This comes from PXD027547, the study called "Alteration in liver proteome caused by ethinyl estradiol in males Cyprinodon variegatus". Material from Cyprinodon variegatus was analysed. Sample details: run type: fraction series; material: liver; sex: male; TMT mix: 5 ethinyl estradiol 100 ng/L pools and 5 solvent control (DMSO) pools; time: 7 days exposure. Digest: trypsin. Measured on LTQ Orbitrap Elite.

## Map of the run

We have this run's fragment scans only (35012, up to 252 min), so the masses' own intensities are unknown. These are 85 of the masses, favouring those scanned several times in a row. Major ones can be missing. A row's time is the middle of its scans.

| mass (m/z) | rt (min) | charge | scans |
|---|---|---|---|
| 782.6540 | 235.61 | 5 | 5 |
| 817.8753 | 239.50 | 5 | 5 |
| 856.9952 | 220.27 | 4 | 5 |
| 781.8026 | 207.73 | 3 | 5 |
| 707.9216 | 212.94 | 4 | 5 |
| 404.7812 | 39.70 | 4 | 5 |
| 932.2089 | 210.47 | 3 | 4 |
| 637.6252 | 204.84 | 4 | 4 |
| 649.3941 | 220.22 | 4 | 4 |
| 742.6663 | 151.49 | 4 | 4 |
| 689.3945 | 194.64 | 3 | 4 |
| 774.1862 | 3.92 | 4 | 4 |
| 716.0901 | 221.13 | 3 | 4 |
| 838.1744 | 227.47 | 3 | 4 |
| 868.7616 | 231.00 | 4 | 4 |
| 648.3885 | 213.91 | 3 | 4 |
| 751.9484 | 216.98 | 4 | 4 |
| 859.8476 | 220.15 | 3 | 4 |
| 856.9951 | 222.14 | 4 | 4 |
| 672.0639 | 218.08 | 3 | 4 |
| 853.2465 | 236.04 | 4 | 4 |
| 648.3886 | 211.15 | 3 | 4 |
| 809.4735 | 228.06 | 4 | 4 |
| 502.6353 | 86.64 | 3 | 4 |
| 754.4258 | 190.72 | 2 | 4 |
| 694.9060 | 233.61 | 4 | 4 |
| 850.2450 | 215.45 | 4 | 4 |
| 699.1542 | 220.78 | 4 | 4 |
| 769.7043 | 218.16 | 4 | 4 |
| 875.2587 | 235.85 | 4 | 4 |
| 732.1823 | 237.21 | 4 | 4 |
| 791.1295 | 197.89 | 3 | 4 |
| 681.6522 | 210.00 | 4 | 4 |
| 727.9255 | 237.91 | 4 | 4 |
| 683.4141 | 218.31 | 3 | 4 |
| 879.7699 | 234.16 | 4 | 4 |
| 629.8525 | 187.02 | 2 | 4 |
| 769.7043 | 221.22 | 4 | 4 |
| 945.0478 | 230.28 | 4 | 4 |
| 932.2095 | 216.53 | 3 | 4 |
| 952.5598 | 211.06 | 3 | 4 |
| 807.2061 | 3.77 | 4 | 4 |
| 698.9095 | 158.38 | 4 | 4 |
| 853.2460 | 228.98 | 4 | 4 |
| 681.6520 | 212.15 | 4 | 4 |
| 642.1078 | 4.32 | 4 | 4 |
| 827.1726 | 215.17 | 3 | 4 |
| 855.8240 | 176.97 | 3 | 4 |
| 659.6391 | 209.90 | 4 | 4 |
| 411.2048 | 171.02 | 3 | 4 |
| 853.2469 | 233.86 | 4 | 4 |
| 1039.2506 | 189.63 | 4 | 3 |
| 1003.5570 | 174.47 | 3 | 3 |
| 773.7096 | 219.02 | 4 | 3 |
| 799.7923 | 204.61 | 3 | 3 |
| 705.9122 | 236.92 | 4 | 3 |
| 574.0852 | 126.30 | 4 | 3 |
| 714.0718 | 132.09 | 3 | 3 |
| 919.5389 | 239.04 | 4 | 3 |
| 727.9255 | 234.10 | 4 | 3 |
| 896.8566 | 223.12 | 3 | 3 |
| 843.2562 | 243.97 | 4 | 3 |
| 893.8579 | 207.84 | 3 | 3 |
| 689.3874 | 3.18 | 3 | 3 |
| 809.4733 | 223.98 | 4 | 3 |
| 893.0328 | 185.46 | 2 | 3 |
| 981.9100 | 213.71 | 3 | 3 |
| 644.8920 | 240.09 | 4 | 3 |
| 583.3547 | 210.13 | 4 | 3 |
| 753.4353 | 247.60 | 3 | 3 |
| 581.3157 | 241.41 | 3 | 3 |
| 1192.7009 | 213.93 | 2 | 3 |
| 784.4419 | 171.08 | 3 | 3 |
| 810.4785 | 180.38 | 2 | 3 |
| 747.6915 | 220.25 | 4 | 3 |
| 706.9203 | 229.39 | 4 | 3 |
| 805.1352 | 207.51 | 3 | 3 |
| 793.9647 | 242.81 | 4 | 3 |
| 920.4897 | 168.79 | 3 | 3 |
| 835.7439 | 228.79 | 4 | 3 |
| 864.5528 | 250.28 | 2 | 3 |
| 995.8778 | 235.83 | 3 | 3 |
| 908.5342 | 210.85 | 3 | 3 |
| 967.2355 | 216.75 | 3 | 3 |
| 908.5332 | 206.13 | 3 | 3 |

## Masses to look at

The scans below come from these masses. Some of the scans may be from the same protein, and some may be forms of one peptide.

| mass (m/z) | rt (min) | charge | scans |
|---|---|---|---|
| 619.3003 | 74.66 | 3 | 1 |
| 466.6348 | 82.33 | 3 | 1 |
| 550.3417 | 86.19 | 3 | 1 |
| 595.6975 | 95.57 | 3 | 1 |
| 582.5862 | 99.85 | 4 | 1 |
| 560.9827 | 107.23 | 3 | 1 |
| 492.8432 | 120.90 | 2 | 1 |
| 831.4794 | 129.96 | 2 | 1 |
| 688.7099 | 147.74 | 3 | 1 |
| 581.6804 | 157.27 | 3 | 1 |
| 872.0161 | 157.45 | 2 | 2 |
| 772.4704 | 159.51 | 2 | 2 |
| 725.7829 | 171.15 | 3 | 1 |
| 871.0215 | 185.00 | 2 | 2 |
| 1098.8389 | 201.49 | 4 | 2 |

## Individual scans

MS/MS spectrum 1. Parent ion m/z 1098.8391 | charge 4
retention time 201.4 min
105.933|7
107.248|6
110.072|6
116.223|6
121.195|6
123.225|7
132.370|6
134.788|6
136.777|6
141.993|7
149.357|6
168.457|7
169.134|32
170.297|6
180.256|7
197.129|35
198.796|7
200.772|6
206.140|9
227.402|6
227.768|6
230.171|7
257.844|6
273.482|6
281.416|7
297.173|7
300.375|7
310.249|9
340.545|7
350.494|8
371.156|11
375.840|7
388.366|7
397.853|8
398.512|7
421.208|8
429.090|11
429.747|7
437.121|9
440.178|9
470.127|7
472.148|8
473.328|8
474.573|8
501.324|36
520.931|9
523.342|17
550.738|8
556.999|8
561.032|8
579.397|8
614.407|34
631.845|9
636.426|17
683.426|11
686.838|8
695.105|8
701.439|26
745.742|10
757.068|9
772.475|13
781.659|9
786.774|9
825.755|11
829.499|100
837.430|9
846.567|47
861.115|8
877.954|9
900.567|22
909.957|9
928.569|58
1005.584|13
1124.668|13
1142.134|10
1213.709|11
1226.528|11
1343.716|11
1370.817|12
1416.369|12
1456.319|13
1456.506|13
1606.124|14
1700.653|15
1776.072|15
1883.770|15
Fragment annotation:
523.342 y2+
636.426 y3+
846.567 y5+
1213.709 y8+
501.324 b3+
614.407 b4+
701.439 b5+
772.475 b6+
829.499 b7+
928.569 b8+
1124.668 b10+
683.426 b5-H2O+
473.328 a3+
900.567 a8+
371.156 int(PGTD)
110.072 imm(H)
230.171 tag ion
Candidate peptides: {"[TMT6plex]-SLAISAGVPVVPGTDSPISSMQEAHAFAQTYGFPIIFK[TMT6plex]": 0.90}
From: Pyruvate carboxylase (A0A3Q2FYH2)

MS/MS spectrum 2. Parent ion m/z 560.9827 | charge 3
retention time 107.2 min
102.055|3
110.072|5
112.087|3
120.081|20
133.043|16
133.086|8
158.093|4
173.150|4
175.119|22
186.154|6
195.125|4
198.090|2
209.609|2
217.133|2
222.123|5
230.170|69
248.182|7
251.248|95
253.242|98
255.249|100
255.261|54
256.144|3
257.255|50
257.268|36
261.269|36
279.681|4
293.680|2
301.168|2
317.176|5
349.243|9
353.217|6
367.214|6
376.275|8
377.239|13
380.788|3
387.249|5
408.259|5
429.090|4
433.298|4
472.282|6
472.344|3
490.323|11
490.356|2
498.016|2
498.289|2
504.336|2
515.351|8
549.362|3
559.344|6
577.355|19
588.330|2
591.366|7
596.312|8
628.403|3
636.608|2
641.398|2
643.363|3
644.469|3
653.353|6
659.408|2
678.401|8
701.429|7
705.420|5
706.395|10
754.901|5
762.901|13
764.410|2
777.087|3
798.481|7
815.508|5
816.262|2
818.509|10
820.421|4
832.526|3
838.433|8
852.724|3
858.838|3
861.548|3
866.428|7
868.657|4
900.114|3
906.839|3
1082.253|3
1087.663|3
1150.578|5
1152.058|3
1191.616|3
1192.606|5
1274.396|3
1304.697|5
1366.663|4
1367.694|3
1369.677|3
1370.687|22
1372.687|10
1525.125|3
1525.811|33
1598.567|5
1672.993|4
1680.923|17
Fragment annotation:
175.119 y1+
815.508 y4+
408.259 y4++
1191.616 y7+
596.312 y7++
1304.697 y8+
377.239 b1+
490.323 b2+
577.355 b3+
706.395 b4+
866.428 b5+
158.093 y1-NH3+
515.351 y2-NH3+
701.429 y3-NH3+
798.481 y4-NH3+
559.344 b3-H2O+
349.243 a1+
549.362 a3+
678.401 a4+
838.433 a5+
1680.923 p+
102.055 imm(E)
112.087 imm(R-NH3)
120.081 imm(F)
133.043 imm(C(cam))
230.170 tag ion
Candidate peptides: {"[TMT6plex]-FLSEC[Carbamidomethyl]PWK[TMT6plex]R": 0.99}
From: Pyruvate carboxylase (A0A3Q2FYH2)

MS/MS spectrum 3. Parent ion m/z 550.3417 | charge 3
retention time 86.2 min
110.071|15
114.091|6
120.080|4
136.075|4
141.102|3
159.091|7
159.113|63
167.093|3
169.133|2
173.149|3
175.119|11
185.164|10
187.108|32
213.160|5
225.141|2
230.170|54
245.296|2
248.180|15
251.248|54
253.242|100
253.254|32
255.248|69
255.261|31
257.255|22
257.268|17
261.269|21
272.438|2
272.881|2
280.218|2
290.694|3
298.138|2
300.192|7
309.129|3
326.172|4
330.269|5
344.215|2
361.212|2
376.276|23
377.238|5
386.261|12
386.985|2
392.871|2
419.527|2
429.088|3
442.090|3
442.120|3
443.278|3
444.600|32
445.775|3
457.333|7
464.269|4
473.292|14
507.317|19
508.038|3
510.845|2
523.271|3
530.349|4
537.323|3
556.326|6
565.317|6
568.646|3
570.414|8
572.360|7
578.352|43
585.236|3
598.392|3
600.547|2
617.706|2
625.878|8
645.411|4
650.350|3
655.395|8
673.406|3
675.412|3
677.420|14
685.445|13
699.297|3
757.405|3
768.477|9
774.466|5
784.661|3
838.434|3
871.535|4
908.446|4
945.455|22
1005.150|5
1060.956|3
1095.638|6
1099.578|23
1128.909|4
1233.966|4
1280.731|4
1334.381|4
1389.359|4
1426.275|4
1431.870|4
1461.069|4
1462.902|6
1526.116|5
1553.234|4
Fragment annotation:
376.276 y1+
507.317 y2+
578.352 y3+
677.420 y4+
625.878 y7++
675.412 y8++
1462.902 y9+
187.108 b2+
300.192 b3+
871.535 b6+
159.113 a2+
570.414 int(LVK[TMT6plex])
572.360 int(VK[TMT6plex]D)
673.406 int(VK[TMT6plex]DT)
685.445 int(LVK[TMT6plex]D)
230.170 tag ion
Candidate peptides: {"SVLVK[TMT6plex]DTVAMK[TMT6plex]": 0.99}
From: Pyruvate carboxylase (A0A3Q2FYH2)

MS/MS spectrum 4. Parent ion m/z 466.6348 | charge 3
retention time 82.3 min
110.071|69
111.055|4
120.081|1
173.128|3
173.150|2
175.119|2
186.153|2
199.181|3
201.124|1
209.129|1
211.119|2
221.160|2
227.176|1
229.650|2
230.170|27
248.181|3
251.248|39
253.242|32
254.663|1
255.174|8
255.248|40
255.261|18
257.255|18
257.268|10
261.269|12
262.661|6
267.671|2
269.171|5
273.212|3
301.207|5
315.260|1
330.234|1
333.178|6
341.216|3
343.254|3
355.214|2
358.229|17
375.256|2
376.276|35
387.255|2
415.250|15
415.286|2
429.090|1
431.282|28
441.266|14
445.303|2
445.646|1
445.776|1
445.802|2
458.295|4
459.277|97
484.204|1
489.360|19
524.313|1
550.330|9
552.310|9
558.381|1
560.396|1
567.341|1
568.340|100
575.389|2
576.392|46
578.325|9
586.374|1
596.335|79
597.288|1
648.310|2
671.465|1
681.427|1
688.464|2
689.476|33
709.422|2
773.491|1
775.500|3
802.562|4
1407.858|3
Fragment annotation:
376.276 y1+
489.360 y2+
576.392 y3+
689.476 y4+
802.562 y5+
301.207 b1+
358.229 b2+
459.277 b3+
596.335 b4+
709.422 b5+
355.214 b5++
558.381 y3-H2O+
671.465 y4-H2O+
441.266 b3-H2O+
578.325 b4-H2O+
273.212 a1+
330.234 a2+
431.282 a3+
568.340 a4+
681.427 a5+
173.128 int(LS-CO)
199.181 int(IL-CO)
201.124 int(LS)
227.176 int(IL)
110.071 imm(H)
230.170 tag ion
Candidate peptides: {"[TMT6plex]-AGTHILSIK[TMT6plex]": 0.99}
From: Pyruvate carboxylase (A0A3Q2FYH2)

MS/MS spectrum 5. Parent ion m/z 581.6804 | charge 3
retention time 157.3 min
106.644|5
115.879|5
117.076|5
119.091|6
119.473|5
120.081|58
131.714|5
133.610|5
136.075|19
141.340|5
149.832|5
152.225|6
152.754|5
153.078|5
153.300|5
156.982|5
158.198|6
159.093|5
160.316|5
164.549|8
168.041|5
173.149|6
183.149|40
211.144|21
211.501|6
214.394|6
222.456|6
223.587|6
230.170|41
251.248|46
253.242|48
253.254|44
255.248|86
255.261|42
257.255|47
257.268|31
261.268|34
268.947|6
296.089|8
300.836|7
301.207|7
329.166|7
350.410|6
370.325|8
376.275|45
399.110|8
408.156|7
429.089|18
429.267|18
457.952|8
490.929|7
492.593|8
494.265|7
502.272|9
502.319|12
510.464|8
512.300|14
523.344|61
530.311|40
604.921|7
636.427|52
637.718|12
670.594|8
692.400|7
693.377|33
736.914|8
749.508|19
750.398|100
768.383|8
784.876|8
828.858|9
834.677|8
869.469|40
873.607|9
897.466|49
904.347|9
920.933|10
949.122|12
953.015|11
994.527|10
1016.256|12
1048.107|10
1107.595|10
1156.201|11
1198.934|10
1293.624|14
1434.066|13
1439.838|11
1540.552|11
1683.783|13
Fragment annotation:
376.275 y1+
523.344 y2+
636.427 y3+
749.508 y4+
301.207 b1+
429.267 b2+
530.311 b3+
693.377 b4+
750.398 b5+
897.466 b6+
994.527 b7+
1107.595 b8+
512.300 b3-H2O+
502.319 a3+
869.469 a6+
120.081 imm(F)
136.075 imm(Y)
230.170 tag ion
Candidate peptides: {"[TMT6plex]-AQTYGFPIIFK[TMT6plex]": 0.99}
From: Pyruvate carboxylase (A0A3Q2FYH2)

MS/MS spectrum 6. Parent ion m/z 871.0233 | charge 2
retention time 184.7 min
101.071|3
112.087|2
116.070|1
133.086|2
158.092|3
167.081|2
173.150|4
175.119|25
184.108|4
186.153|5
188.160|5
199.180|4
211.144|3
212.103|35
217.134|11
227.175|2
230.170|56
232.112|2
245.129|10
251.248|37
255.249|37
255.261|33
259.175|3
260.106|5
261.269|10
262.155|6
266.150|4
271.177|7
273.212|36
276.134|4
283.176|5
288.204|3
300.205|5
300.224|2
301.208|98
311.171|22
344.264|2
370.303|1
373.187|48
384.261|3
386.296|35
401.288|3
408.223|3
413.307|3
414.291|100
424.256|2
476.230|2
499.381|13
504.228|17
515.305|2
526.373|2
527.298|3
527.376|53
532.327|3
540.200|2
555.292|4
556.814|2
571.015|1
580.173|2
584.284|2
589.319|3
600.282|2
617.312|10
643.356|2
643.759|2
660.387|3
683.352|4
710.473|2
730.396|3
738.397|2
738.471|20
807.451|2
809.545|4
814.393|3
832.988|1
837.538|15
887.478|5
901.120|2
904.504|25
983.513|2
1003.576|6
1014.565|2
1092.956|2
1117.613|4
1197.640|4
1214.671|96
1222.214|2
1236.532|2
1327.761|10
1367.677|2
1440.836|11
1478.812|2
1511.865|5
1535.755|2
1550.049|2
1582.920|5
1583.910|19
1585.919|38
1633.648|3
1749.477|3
Fragment annotation:
175.119 y1+
288.204 y2+
401.288 y3+
532.327 y4+
660.387 y5+
807.451 y6+
904.504 y7+
1003.576 y8+
1117.613 y9+
1214.671 y10+
1327.761 y11+
1440.836 y12+
301.208 b1+
414.291 b2+
527.376 b3+
738.471 b5+
837.538 b6+
158.092 y1-NH3+
271.177 y2-NH3+
384.261 y3-NH3+
515.305 y4-NH3+
643.356 y5-NH3+
887.478 y7-NH3+
1197.640 y10-NH3+
273.212 a1+
386.296 a2+
499.381 a3+
710.473 a5+
809.545 a6+
184.108 int(PN-CO)
199.180 int(LI-CO)
211.144 int(IP)
212.103 int(PN)
217.134 int(PF-CO)
227.175 int(LI)
232.112 int(QM-CO)
245.129 int(PF)
260.106 int(QM)
276.134 int(FQ)
311.171 int(PNV)
373.187 int(PFQ)
408.223 int(PNVP)
424.256 int(IPNV)
504.228 int(PFQM)
555.292 int(PNVPF)
617.312 int(PFQML)
683.352 int(PNVPFQ)
730.396 int(PFQMLL)
101.071 imm(Q)
112.087 imm(R-NH3)
230.170 tag ion
Candidate peptides: {"[TMT6plex]-ALIPNVPFQMLLR": 0.99}
From: Pyruvate carboxylase (A0A3Q2FYH2)

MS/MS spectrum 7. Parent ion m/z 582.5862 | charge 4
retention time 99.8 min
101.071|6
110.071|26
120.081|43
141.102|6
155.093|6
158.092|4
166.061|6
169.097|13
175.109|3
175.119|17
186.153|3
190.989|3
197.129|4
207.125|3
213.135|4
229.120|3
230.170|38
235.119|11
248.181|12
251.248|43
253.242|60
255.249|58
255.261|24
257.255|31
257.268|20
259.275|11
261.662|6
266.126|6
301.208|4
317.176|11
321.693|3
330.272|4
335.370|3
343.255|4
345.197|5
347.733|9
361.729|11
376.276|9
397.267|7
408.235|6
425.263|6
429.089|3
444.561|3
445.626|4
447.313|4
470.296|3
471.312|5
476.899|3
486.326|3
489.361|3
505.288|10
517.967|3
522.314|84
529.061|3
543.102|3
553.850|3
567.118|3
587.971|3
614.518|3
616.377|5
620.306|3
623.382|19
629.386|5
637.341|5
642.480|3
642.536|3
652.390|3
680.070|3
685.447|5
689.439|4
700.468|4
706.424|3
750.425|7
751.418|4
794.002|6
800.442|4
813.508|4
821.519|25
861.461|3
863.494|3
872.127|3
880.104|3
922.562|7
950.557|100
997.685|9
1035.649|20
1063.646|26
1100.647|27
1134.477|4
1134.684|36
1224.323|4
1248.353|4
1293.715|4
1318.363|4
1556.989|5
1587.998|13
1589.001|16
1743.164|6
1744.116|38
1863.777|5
Fragment annotation:
175.119 y1+
425.263 y3+
213.135 y3++
522.314 y4+
261.662 y4++
637.341 y5+
750.425 y6+
266.126 b2+
623.382 b3+
361.729 b4++
821.519 b5+
950.557 b6+
1063.646 b7+
1134.684 b8+
616.377 b9++
158.092 y1-NH3+
408.235 y3-NH3+
505.288 y4-NH3+
861.461 y7-NH3+
922.562 a6+
1035.649 a7+
685.447 int(K[TMT6plex]VVE)
101.071 imm(Q)
110.071 imm(H)
120.081 imm(F)
230.170 tag ion
Candidate peptides: {"HQK[TMT6plex]VVEIAPAFQLDPHLR": 0.99}
From: Pyruvate carboxylase (A0A3Q2FYH2)

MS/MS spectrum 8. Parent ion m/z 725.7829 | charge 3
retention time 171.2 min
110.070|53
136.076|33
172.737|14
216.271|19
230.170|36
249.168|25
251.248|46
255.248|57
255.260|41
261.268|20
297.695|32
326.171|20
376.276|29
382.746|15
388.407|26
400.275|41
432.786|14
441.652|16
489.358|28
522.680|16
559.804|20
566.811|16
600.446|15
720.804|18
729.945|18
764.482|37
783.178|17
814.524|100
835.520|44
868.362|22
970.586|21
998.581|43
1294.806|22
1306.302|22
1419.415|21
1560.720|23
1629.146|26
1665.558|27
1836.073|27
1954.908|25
Fragment annotation:
376.276 y1+
489.358 y2+
814.524 y5+
400.275 b2+
764.482 b6+
835.520 b7+
998.581 b8+
729.945 b12++
970.586 a8+
326.171 int(IPD)
110.070 imm(H)
136.076 imm(Y)
230.170 tag ion
Candidate peptides: {"[TMT6plex]-GLPPVAAYLHIPDIIK[TMT6plex]": 0.99}
From: Pyruvate carboxylase (A0A3Q2FYH2)

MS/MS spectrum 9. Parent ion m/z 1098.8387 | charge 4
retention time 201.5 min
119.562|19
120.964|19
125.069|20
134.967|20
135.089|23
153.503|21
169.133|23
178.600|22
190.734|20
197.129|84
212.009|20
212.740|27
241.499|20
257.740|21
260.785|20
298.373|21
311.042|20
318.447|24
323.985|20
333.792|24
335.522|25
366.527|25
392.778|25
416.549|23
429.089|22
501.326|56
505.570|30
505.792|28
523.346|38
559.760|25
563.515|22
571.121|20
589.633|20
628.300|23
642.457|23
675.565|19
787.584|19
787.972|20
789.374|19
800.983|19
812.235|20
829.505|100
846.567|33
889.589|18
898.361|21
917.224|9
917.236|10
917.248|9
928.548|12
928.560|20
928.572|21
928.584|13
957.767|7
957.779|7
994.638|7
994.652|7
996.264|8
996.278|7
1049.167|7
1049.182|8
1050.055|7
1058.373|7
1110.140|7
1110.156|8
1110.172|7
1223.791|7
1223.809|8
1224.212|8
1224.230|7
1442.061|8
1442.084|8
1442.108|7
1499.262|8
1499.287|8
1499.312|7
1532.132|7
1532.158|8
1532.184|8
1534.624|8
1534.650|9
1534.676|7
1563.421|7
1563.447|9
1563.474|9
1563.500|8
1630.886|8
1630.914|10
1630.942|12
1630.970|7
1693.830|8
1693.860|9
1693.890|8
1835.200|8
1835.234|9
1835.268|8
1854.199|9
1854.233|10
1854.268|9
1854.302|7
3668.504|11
Same precursor as scan 1 and at about the same time. Shared peaks include that scan's b3+, b7+, b8+, y2+ and y5+.
Fragment annotation:
523.346 y2+
846.567 y5+
501.326 b3+
829.505 b7+
928.572 b8+
1499.262 y25-H2O++
Candidate peptides: {"[TMT6plex]-SLAISAGVPVVPGTDSPISSMQEAHAFAQTYGFPIIFK[TMT6plex]": 0.60, "none of these": 0.40}
From: Pyruvate carboxylase (A0A3Q2FYH2), if the peptide is right

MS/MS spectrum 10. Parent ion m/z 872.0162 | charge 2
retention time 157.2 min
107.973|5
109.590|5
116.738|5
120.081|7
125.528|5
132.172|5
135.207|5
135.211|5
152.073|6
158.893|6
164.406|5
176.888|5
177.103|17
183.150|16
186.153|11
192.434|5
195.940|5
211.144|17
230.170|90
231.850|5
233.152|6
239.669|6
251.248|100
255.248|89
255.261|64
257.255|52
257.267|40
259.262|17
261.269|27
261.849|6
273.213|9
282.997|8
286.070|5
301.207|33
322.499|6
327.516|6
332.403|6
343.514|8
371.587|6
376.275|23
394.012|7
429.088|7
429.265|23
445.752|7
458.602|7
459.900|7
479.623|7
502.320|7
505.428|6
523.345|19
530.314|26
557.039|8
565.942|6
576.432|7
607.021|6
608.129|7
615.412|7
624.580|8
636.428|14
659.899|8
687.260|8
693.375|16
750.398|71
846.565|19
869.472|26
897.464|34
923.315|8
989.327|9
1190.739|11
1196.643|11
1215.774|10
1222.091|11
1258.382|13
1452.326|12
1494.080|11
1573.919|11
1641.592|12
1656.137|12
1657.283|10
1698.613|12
The same neutral mass as scan 5, in a different charge state and at about the same time. The peaks in common include that scan's b2+, b3+, b4+, b5+, b6+, y1+, y2+ and y3+.
Fragment annotation:
376.275 y1+
523.345 y2+
636.428 y3+
846.565 y5+
301.207 b1+
429.265 b2+
530.314 b3+
693.375 b4+
750.398 b5+
897.464 b6+
273.213 a1+
502.320 a3+
869.472 a6+
120.081 imm(F)
230.170 tag ion
Candidate peptides: {"[TMT6plex]-AQTYGFPIIFK[TMT6plex]": 0.99}
From: Pyruvate carboxylase (A0A3Q2FYH2)

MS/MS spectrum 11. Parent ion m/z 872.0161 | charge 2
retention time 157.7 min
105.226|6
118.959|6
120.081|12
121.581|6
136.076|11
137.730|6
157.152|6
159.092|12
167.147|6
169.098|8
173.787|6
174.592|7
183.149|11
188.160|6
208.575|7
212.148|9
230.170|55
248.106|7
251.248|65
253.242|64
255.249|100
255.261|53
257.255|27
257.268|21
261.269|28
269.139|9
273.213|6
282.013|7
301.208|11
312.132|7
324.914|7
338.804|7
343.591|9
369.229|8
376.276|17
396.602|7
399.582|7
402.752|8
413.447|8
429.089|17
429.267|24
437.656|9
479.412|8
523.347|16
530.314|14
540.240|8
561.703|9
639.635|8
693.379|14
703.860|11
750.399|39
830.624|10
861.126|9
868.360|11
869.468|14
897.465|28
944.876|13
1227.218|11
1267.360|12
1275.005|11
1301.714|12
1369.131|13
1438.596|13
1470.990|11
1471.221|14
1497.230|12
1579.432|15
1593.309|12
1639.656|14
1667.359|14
Same precursor as scan 10 and at about the same time. The peaks in common include scan 10's b1+, b2+, b3+, b4+, b5+, b6+, y1+ and y2+.
Fragment annotation:
376.276 y1+
523.347 y2+
301.208 b1+
429.267 b2+
530.314 b3+
693.379 b4+
750.399 b5+
897.465 b6+
273.213 a1+
869.468 a6+
120.081 imm(F)
136.076 imm(Y)
230.170 tag ion
Candidate peptides: {"[TMT6plex]-AQTYGFPIIFK[TMT6plex]": 0.99}
From: Pyruvate carboxylase (A0A3Q2FYH2)

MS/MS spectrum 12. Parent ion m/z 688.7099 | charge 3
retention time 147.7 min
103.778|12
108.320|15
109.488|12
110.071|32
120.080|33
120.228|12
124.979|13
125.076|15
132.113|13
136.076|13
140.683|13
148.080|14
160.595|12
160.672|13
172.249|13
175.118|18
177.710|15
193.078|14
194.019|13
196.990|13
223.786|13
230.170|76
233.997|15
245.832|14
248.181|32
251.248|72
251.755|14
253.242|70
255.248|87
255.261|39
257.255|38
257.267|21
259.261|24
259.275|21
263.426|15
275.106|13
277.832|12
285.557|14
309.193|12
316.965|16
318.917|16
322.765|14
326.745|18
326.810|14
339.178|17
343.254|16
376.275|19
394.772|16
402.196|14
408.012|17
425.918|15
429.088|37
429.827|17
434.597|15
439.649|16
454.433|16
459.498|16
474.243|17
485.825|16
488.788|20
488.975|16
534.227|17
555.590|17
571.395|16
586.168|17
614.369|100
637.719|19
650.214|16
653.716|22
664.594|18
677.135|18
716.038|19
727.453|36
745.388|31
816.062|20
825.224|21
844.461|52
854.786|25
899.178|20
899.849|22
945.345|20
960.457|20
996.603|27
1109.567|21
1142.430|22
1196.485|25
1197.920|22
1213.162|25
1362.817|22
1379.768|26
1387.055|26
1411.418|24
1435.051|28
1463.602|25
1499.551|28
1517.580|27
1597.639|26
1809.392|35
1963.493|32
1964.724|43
Fragment annotation:
175.118 y1+
745.388 y6+
844.461 y7+
343.254 b1+
614.369 b4+
727.453 b5+
120.080 imm(F)
230.170 tag ion
Candidate peptides: {"[TMT6plex]-IVGDLAQFM[Oxidation]VQNNLTR": 0.90}
From: Pyruvate carboxylase (A0A3Q2FYH2)

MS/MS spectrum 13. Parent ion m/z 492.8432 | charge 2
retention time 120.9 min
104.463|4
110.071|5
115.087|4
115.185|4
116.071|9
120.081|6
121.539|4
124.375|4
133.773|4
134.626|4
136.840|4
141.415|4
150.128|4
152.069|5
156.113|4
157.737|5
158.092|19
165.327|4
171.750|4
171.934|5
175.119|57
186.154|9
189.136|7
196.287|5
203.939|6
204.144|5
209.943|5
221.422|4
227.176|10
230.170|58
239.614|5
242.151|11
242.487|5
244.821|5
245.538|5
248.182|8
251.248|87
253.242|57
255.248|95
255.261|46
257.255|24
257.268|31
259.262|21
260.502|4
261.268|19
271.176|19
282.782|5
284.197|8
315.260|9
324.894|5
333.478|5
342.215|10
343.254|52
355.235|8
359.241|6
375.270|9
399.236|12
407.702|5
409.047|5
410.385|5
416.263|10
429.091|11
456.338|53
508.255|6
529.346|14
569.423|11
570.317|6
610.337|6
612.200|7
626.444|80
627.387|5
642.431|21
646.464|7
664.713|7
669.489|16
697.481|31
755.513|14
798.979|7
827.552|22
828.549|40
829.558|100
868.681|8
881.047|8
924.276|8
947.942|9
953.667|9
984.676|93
Fragment annotation:
175.119 y1+
359.241 y3+
416.263 y4+
529.346 y5+
642.431 y6+
343.254 b1+
456.338 b2+
569.423 b3+
626.444 b4+
697.481 b5+
158.092 y1-NH3+
271.176 y2-NH3+
342.215 y3-NH3+
399.236 y4-NH3+
315.260 a1+
669.489 a5+
984.676 p+
242.151 int(IGA)
284.197 int(LIG)
355.235 int(LIGA)
230.170 tag ion
Candidate peptides: {"[TMT6plex]-LLIGALR": 0.98}
From: Pyruvate carboxylase (A0A3Q2FYH2)

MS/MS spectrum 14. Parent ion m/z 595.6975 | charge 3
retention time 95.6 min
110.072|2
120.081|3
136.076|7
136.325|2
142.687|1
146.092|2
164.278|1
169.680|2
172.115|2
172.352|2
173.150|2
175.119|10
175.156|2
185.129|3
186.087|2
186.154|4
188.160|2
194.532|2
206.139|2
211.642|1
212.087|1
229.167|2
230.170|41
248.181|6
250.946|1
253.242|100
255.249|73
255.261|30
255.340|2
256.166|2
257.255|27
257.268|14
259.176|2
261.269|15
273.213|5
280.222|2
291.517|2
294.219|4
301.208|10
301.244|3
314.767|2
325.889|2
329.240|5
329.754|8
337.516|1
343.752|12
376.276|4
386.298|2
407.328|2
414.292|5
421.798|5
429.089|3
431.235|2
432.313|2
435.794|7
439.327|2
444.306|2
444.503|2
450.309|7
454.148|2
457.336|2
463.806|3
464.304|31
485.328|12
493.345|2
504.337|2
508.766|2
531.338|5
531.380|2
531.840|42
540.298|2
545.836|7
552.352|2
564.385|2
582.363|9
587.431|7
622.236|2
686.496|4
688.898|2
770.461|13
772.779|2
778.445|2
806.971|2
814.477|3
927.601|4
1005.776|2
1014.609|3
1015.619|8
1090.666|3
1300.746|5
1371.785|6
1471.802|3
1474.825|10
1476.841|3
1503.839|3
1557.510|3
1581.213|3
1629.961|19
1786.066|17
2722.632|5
Fragment annotation:
175.119 y1+
431.235 y4+
1015.619 y7+
1300.746 y10+
1371.785 y11+
301.208 b1+
414.292 b2+
485.328 b3+
770.461 b6+
273.213 a1+
386.298 a2+
457.336 a3+
230.170 tag ion
Candidate peptides: {"[TMT6plex]-ALALGDLNK[TMT6plex]AGQR": 0.75, "none of these": 0.25}
From: Pyruvate carboxylase (A0A3Q2FYH2), if the peptide is right

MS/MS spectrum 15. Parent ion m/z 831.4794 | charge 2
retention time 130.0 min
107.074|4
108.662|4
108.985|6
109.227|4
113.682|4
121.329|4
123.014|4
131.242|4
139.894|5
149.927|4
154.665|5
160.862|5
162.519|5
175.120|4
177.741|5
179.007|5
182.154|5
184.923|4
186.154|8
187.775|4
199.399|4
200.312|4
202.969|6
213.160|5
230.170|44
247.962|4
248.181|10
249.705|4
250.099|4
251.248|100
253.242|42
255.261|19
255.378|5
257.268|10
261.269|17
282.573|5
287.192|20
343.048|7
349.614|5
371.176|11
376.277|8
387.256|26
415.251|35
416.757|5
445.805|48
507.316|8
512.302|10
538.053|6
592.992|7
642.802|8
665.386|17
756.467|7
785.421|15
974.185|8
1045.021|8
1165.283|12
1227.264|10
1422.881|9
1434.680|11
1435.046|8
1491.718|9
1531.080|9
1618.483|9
Fragment annotation:
376.277 y1+
507.316 y2+
665.386 y4+
287.192 b1+
415.251 b2+
512.302 b3+
785.421 b5+
387.256 a2+
230.170 tag ion
Candidate peptides: {"[TMT6plex]-GQPLC[Carbamidomethyl]VLSAMK[TMT6plex]": 0.99}
From: Pyruvate carboxylase (A0A3Q2FYH2)

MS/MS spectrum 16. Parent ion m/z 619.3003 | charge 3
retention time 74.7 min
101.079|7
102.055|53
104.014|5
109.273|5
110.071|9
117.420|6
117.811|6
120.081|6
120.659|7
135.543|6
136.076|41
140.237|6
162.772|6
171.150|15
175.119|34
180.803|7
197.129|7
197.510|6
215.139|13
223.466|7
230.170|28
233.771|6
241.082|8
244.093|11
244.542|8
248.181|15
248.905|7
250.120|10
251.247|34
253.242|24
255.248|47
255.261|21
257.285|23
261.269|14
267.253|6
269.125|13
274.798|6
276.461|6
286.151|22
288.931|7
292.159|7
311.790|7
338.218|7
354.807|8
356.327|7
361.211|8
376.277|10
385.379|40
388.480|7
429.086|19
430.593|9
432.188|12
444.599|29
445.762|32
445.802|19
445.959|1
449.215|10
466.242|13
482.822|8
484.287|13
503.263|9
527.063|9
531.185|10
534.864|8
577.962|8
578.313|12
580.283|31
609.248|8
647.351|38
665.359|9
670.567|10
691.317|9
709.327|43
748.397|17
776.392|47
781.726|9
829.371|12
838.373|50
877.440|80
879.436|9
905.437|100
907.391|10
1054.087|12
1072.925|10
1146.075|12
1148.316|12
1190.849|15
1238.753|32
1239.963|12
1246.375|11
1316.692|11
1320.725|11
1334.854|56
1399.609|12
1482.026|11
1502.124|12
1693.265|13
Fragment annotation:
175.119 y1+
466.242 y3+
580.283 y4+
709.327 y5+
838.373 y6+
829.371 y12++
484.287 b4+
647.351 b5+
776.392 b6+
905.437 b7+
286.151 y2-NH3+
449.215 y3-NH3+
691.317 y5-H2O+
338.218 b3-NH3+
171.150 a2+
748.397 a6+
877.440 a7+
102.055 imm(E)
136.076 imm(Y)
Candidate peptides: {"VVREYEELEENYQR": 0.99}
From: Pyruvate carboxylase (A0A3Q2FYH2)

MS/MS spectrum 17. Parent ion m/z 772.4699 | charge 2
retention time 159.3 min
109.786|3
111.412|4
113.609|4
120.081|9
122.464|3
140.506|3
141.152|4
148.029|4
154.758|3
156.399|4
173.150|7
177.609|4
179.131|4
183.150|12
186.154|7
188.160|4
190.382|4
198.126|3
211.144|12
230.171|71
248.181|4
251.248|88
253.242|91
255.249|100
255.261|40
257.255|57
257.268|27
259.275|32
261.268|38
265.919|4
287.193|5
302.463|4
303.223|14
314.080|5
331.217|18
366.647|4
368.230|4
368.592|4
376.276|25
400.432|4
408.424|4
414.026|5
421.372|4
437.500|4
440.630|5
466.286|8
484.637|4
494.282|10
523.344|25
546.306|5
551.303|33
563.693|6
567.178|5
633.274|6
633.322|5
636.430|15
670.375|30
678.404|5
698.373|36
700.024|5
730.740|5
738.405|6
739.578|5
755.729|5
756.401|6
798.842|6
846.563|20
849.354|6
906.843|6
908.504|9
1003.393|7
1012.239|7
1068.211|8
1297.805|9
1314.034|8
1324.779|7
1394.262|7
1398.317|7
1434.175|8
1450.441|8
Compared with scan 11, the neutral mass is about 199.09 Da lighter. The peaks in common include scan 11's y1+ and y2+. Shifted by that mass: scan 11's b3+ to 331.217 (b1+ here), b4+ to 494.282 (b2+ here), b5+ to 551.303 (b3+ here), b6+ to 698.373 (b4+ here).
Fragment annotation:
376.276 y1+
523.344 y2+
636.430 y3+
846.563 y5+
331.217 b1+
494.282 b2+
551.303 b3+
698.373 b4+
908.504 b6+
303.223 a1+
466.286 a2+
670.375 a4+
120.081 imm(F)
230.171 tag ion
Candidate peptides: {"[TMT6plex]-TYGFPIIFK[TMT6plex]": 0.99}
From: Pyruvate carboxylase (A0A3Q2FYH2)

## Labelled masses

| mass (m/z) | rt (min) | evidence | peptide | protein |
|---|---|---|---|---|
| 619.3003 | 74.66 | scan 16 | VVREYEELEENYQR | Pyruvate carboxylase (A0A3Q2FYH2) |
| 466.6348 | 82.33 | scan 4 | [TMT6plex]-AGTHILSIK[TMT6plex] | Pyruvate carboxylase (A0A3Q2FYH2) |
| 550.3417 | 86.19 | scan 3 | SVLVK[TMT6plex]DTVAMK[TMT6plex] | Pyruvate carboxylase (A0A3Q2FYH2) |
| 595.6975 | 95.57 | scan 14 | [TMT6plex]-ALALGDLNK[TMT6plex]AGQR (uncertain) | Pyruvate carboxylase (A0A3Q2FYH2), if the peptide is right |
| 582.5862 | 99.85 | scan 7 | HQK[TMT6plex]VVEIAPAFQLDPHLR | Pyruvate carboxylase (A0A3Q2FYH2) |
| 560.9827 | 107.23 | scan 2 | [TMT6plex]-FLSEC[Carbamidomethyl]PWK[TMT6plex]R | Pyruvate carboxylase (A0A3Q2FYH2) |
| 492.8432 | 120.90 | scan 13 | [TMT6plex]-LLIGALR | Pyruvate carboxylase (A0A3Q2FYH2) |
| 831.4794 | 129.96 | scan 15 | [TMT6plex]-GQPLC[Carbamidomethyl]VLSAMK[TMT6plex] | Pyruvate carboxylase (A0A3Q2FYH2) |
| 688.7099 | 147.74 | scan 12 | [TMT6plex]-IVGDLAQFM[Oxidation]VQNNLTR | Pyruvate carboxylase (A0A3Q2FYH2) |
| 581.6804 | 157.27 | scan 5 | [TMT6plex]-AQTYGFPIIFK[TMT6plex] | Pyruvate carboxylase (A0A3Q2FYH2) |
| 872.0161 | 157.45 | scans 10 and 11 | [TMT6plex]-AQTYGFPIIFK[TMT6plex] | Pyruvate carboxylase (A0A3Q2FYH2) |
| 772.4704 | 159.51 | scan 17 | [TMT6plex]-TYGFPIIFK[TMT6plex] | Pyruvate carboxylase (A0A3Q2FYH2) |
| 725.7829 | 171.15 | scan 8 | [TMT6plex]-GLPPVAAYLHIPDIIK[TMT6plex] | Pyruvate carboxylase (A0A3Q2FYH2) |
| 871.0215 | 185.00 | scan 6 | [TMT6plex]-ALIPNVPFQMLLR | Pyruvate carboxylase (A0A3Q2FYH2) |
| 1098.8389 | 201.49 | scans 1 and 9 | [TMT6plex]-SLAISAGVPVVPGTDSPISSMQEAHAFAQTYGFPIIFK[TMT6plex] | Pyruvate carboxylase (A0A3Q2FYH2) |

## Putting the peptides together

- Scans 1, 2, 3, 4, 5, 6, 7, 8, 10, 11, 12, 13, 15, 16 and 17: 13 peptides of Pyruvate carboxylase (A0A3Q2FYH2). These scans cover residues 90-105, 158-195, 207-220, 272-289, 619-627, 633-645, 734-742, 755-761, 914-929, 1087-1097 and 1135-1145 of its 1180 residues. Scans 9 and 14 may belong here too.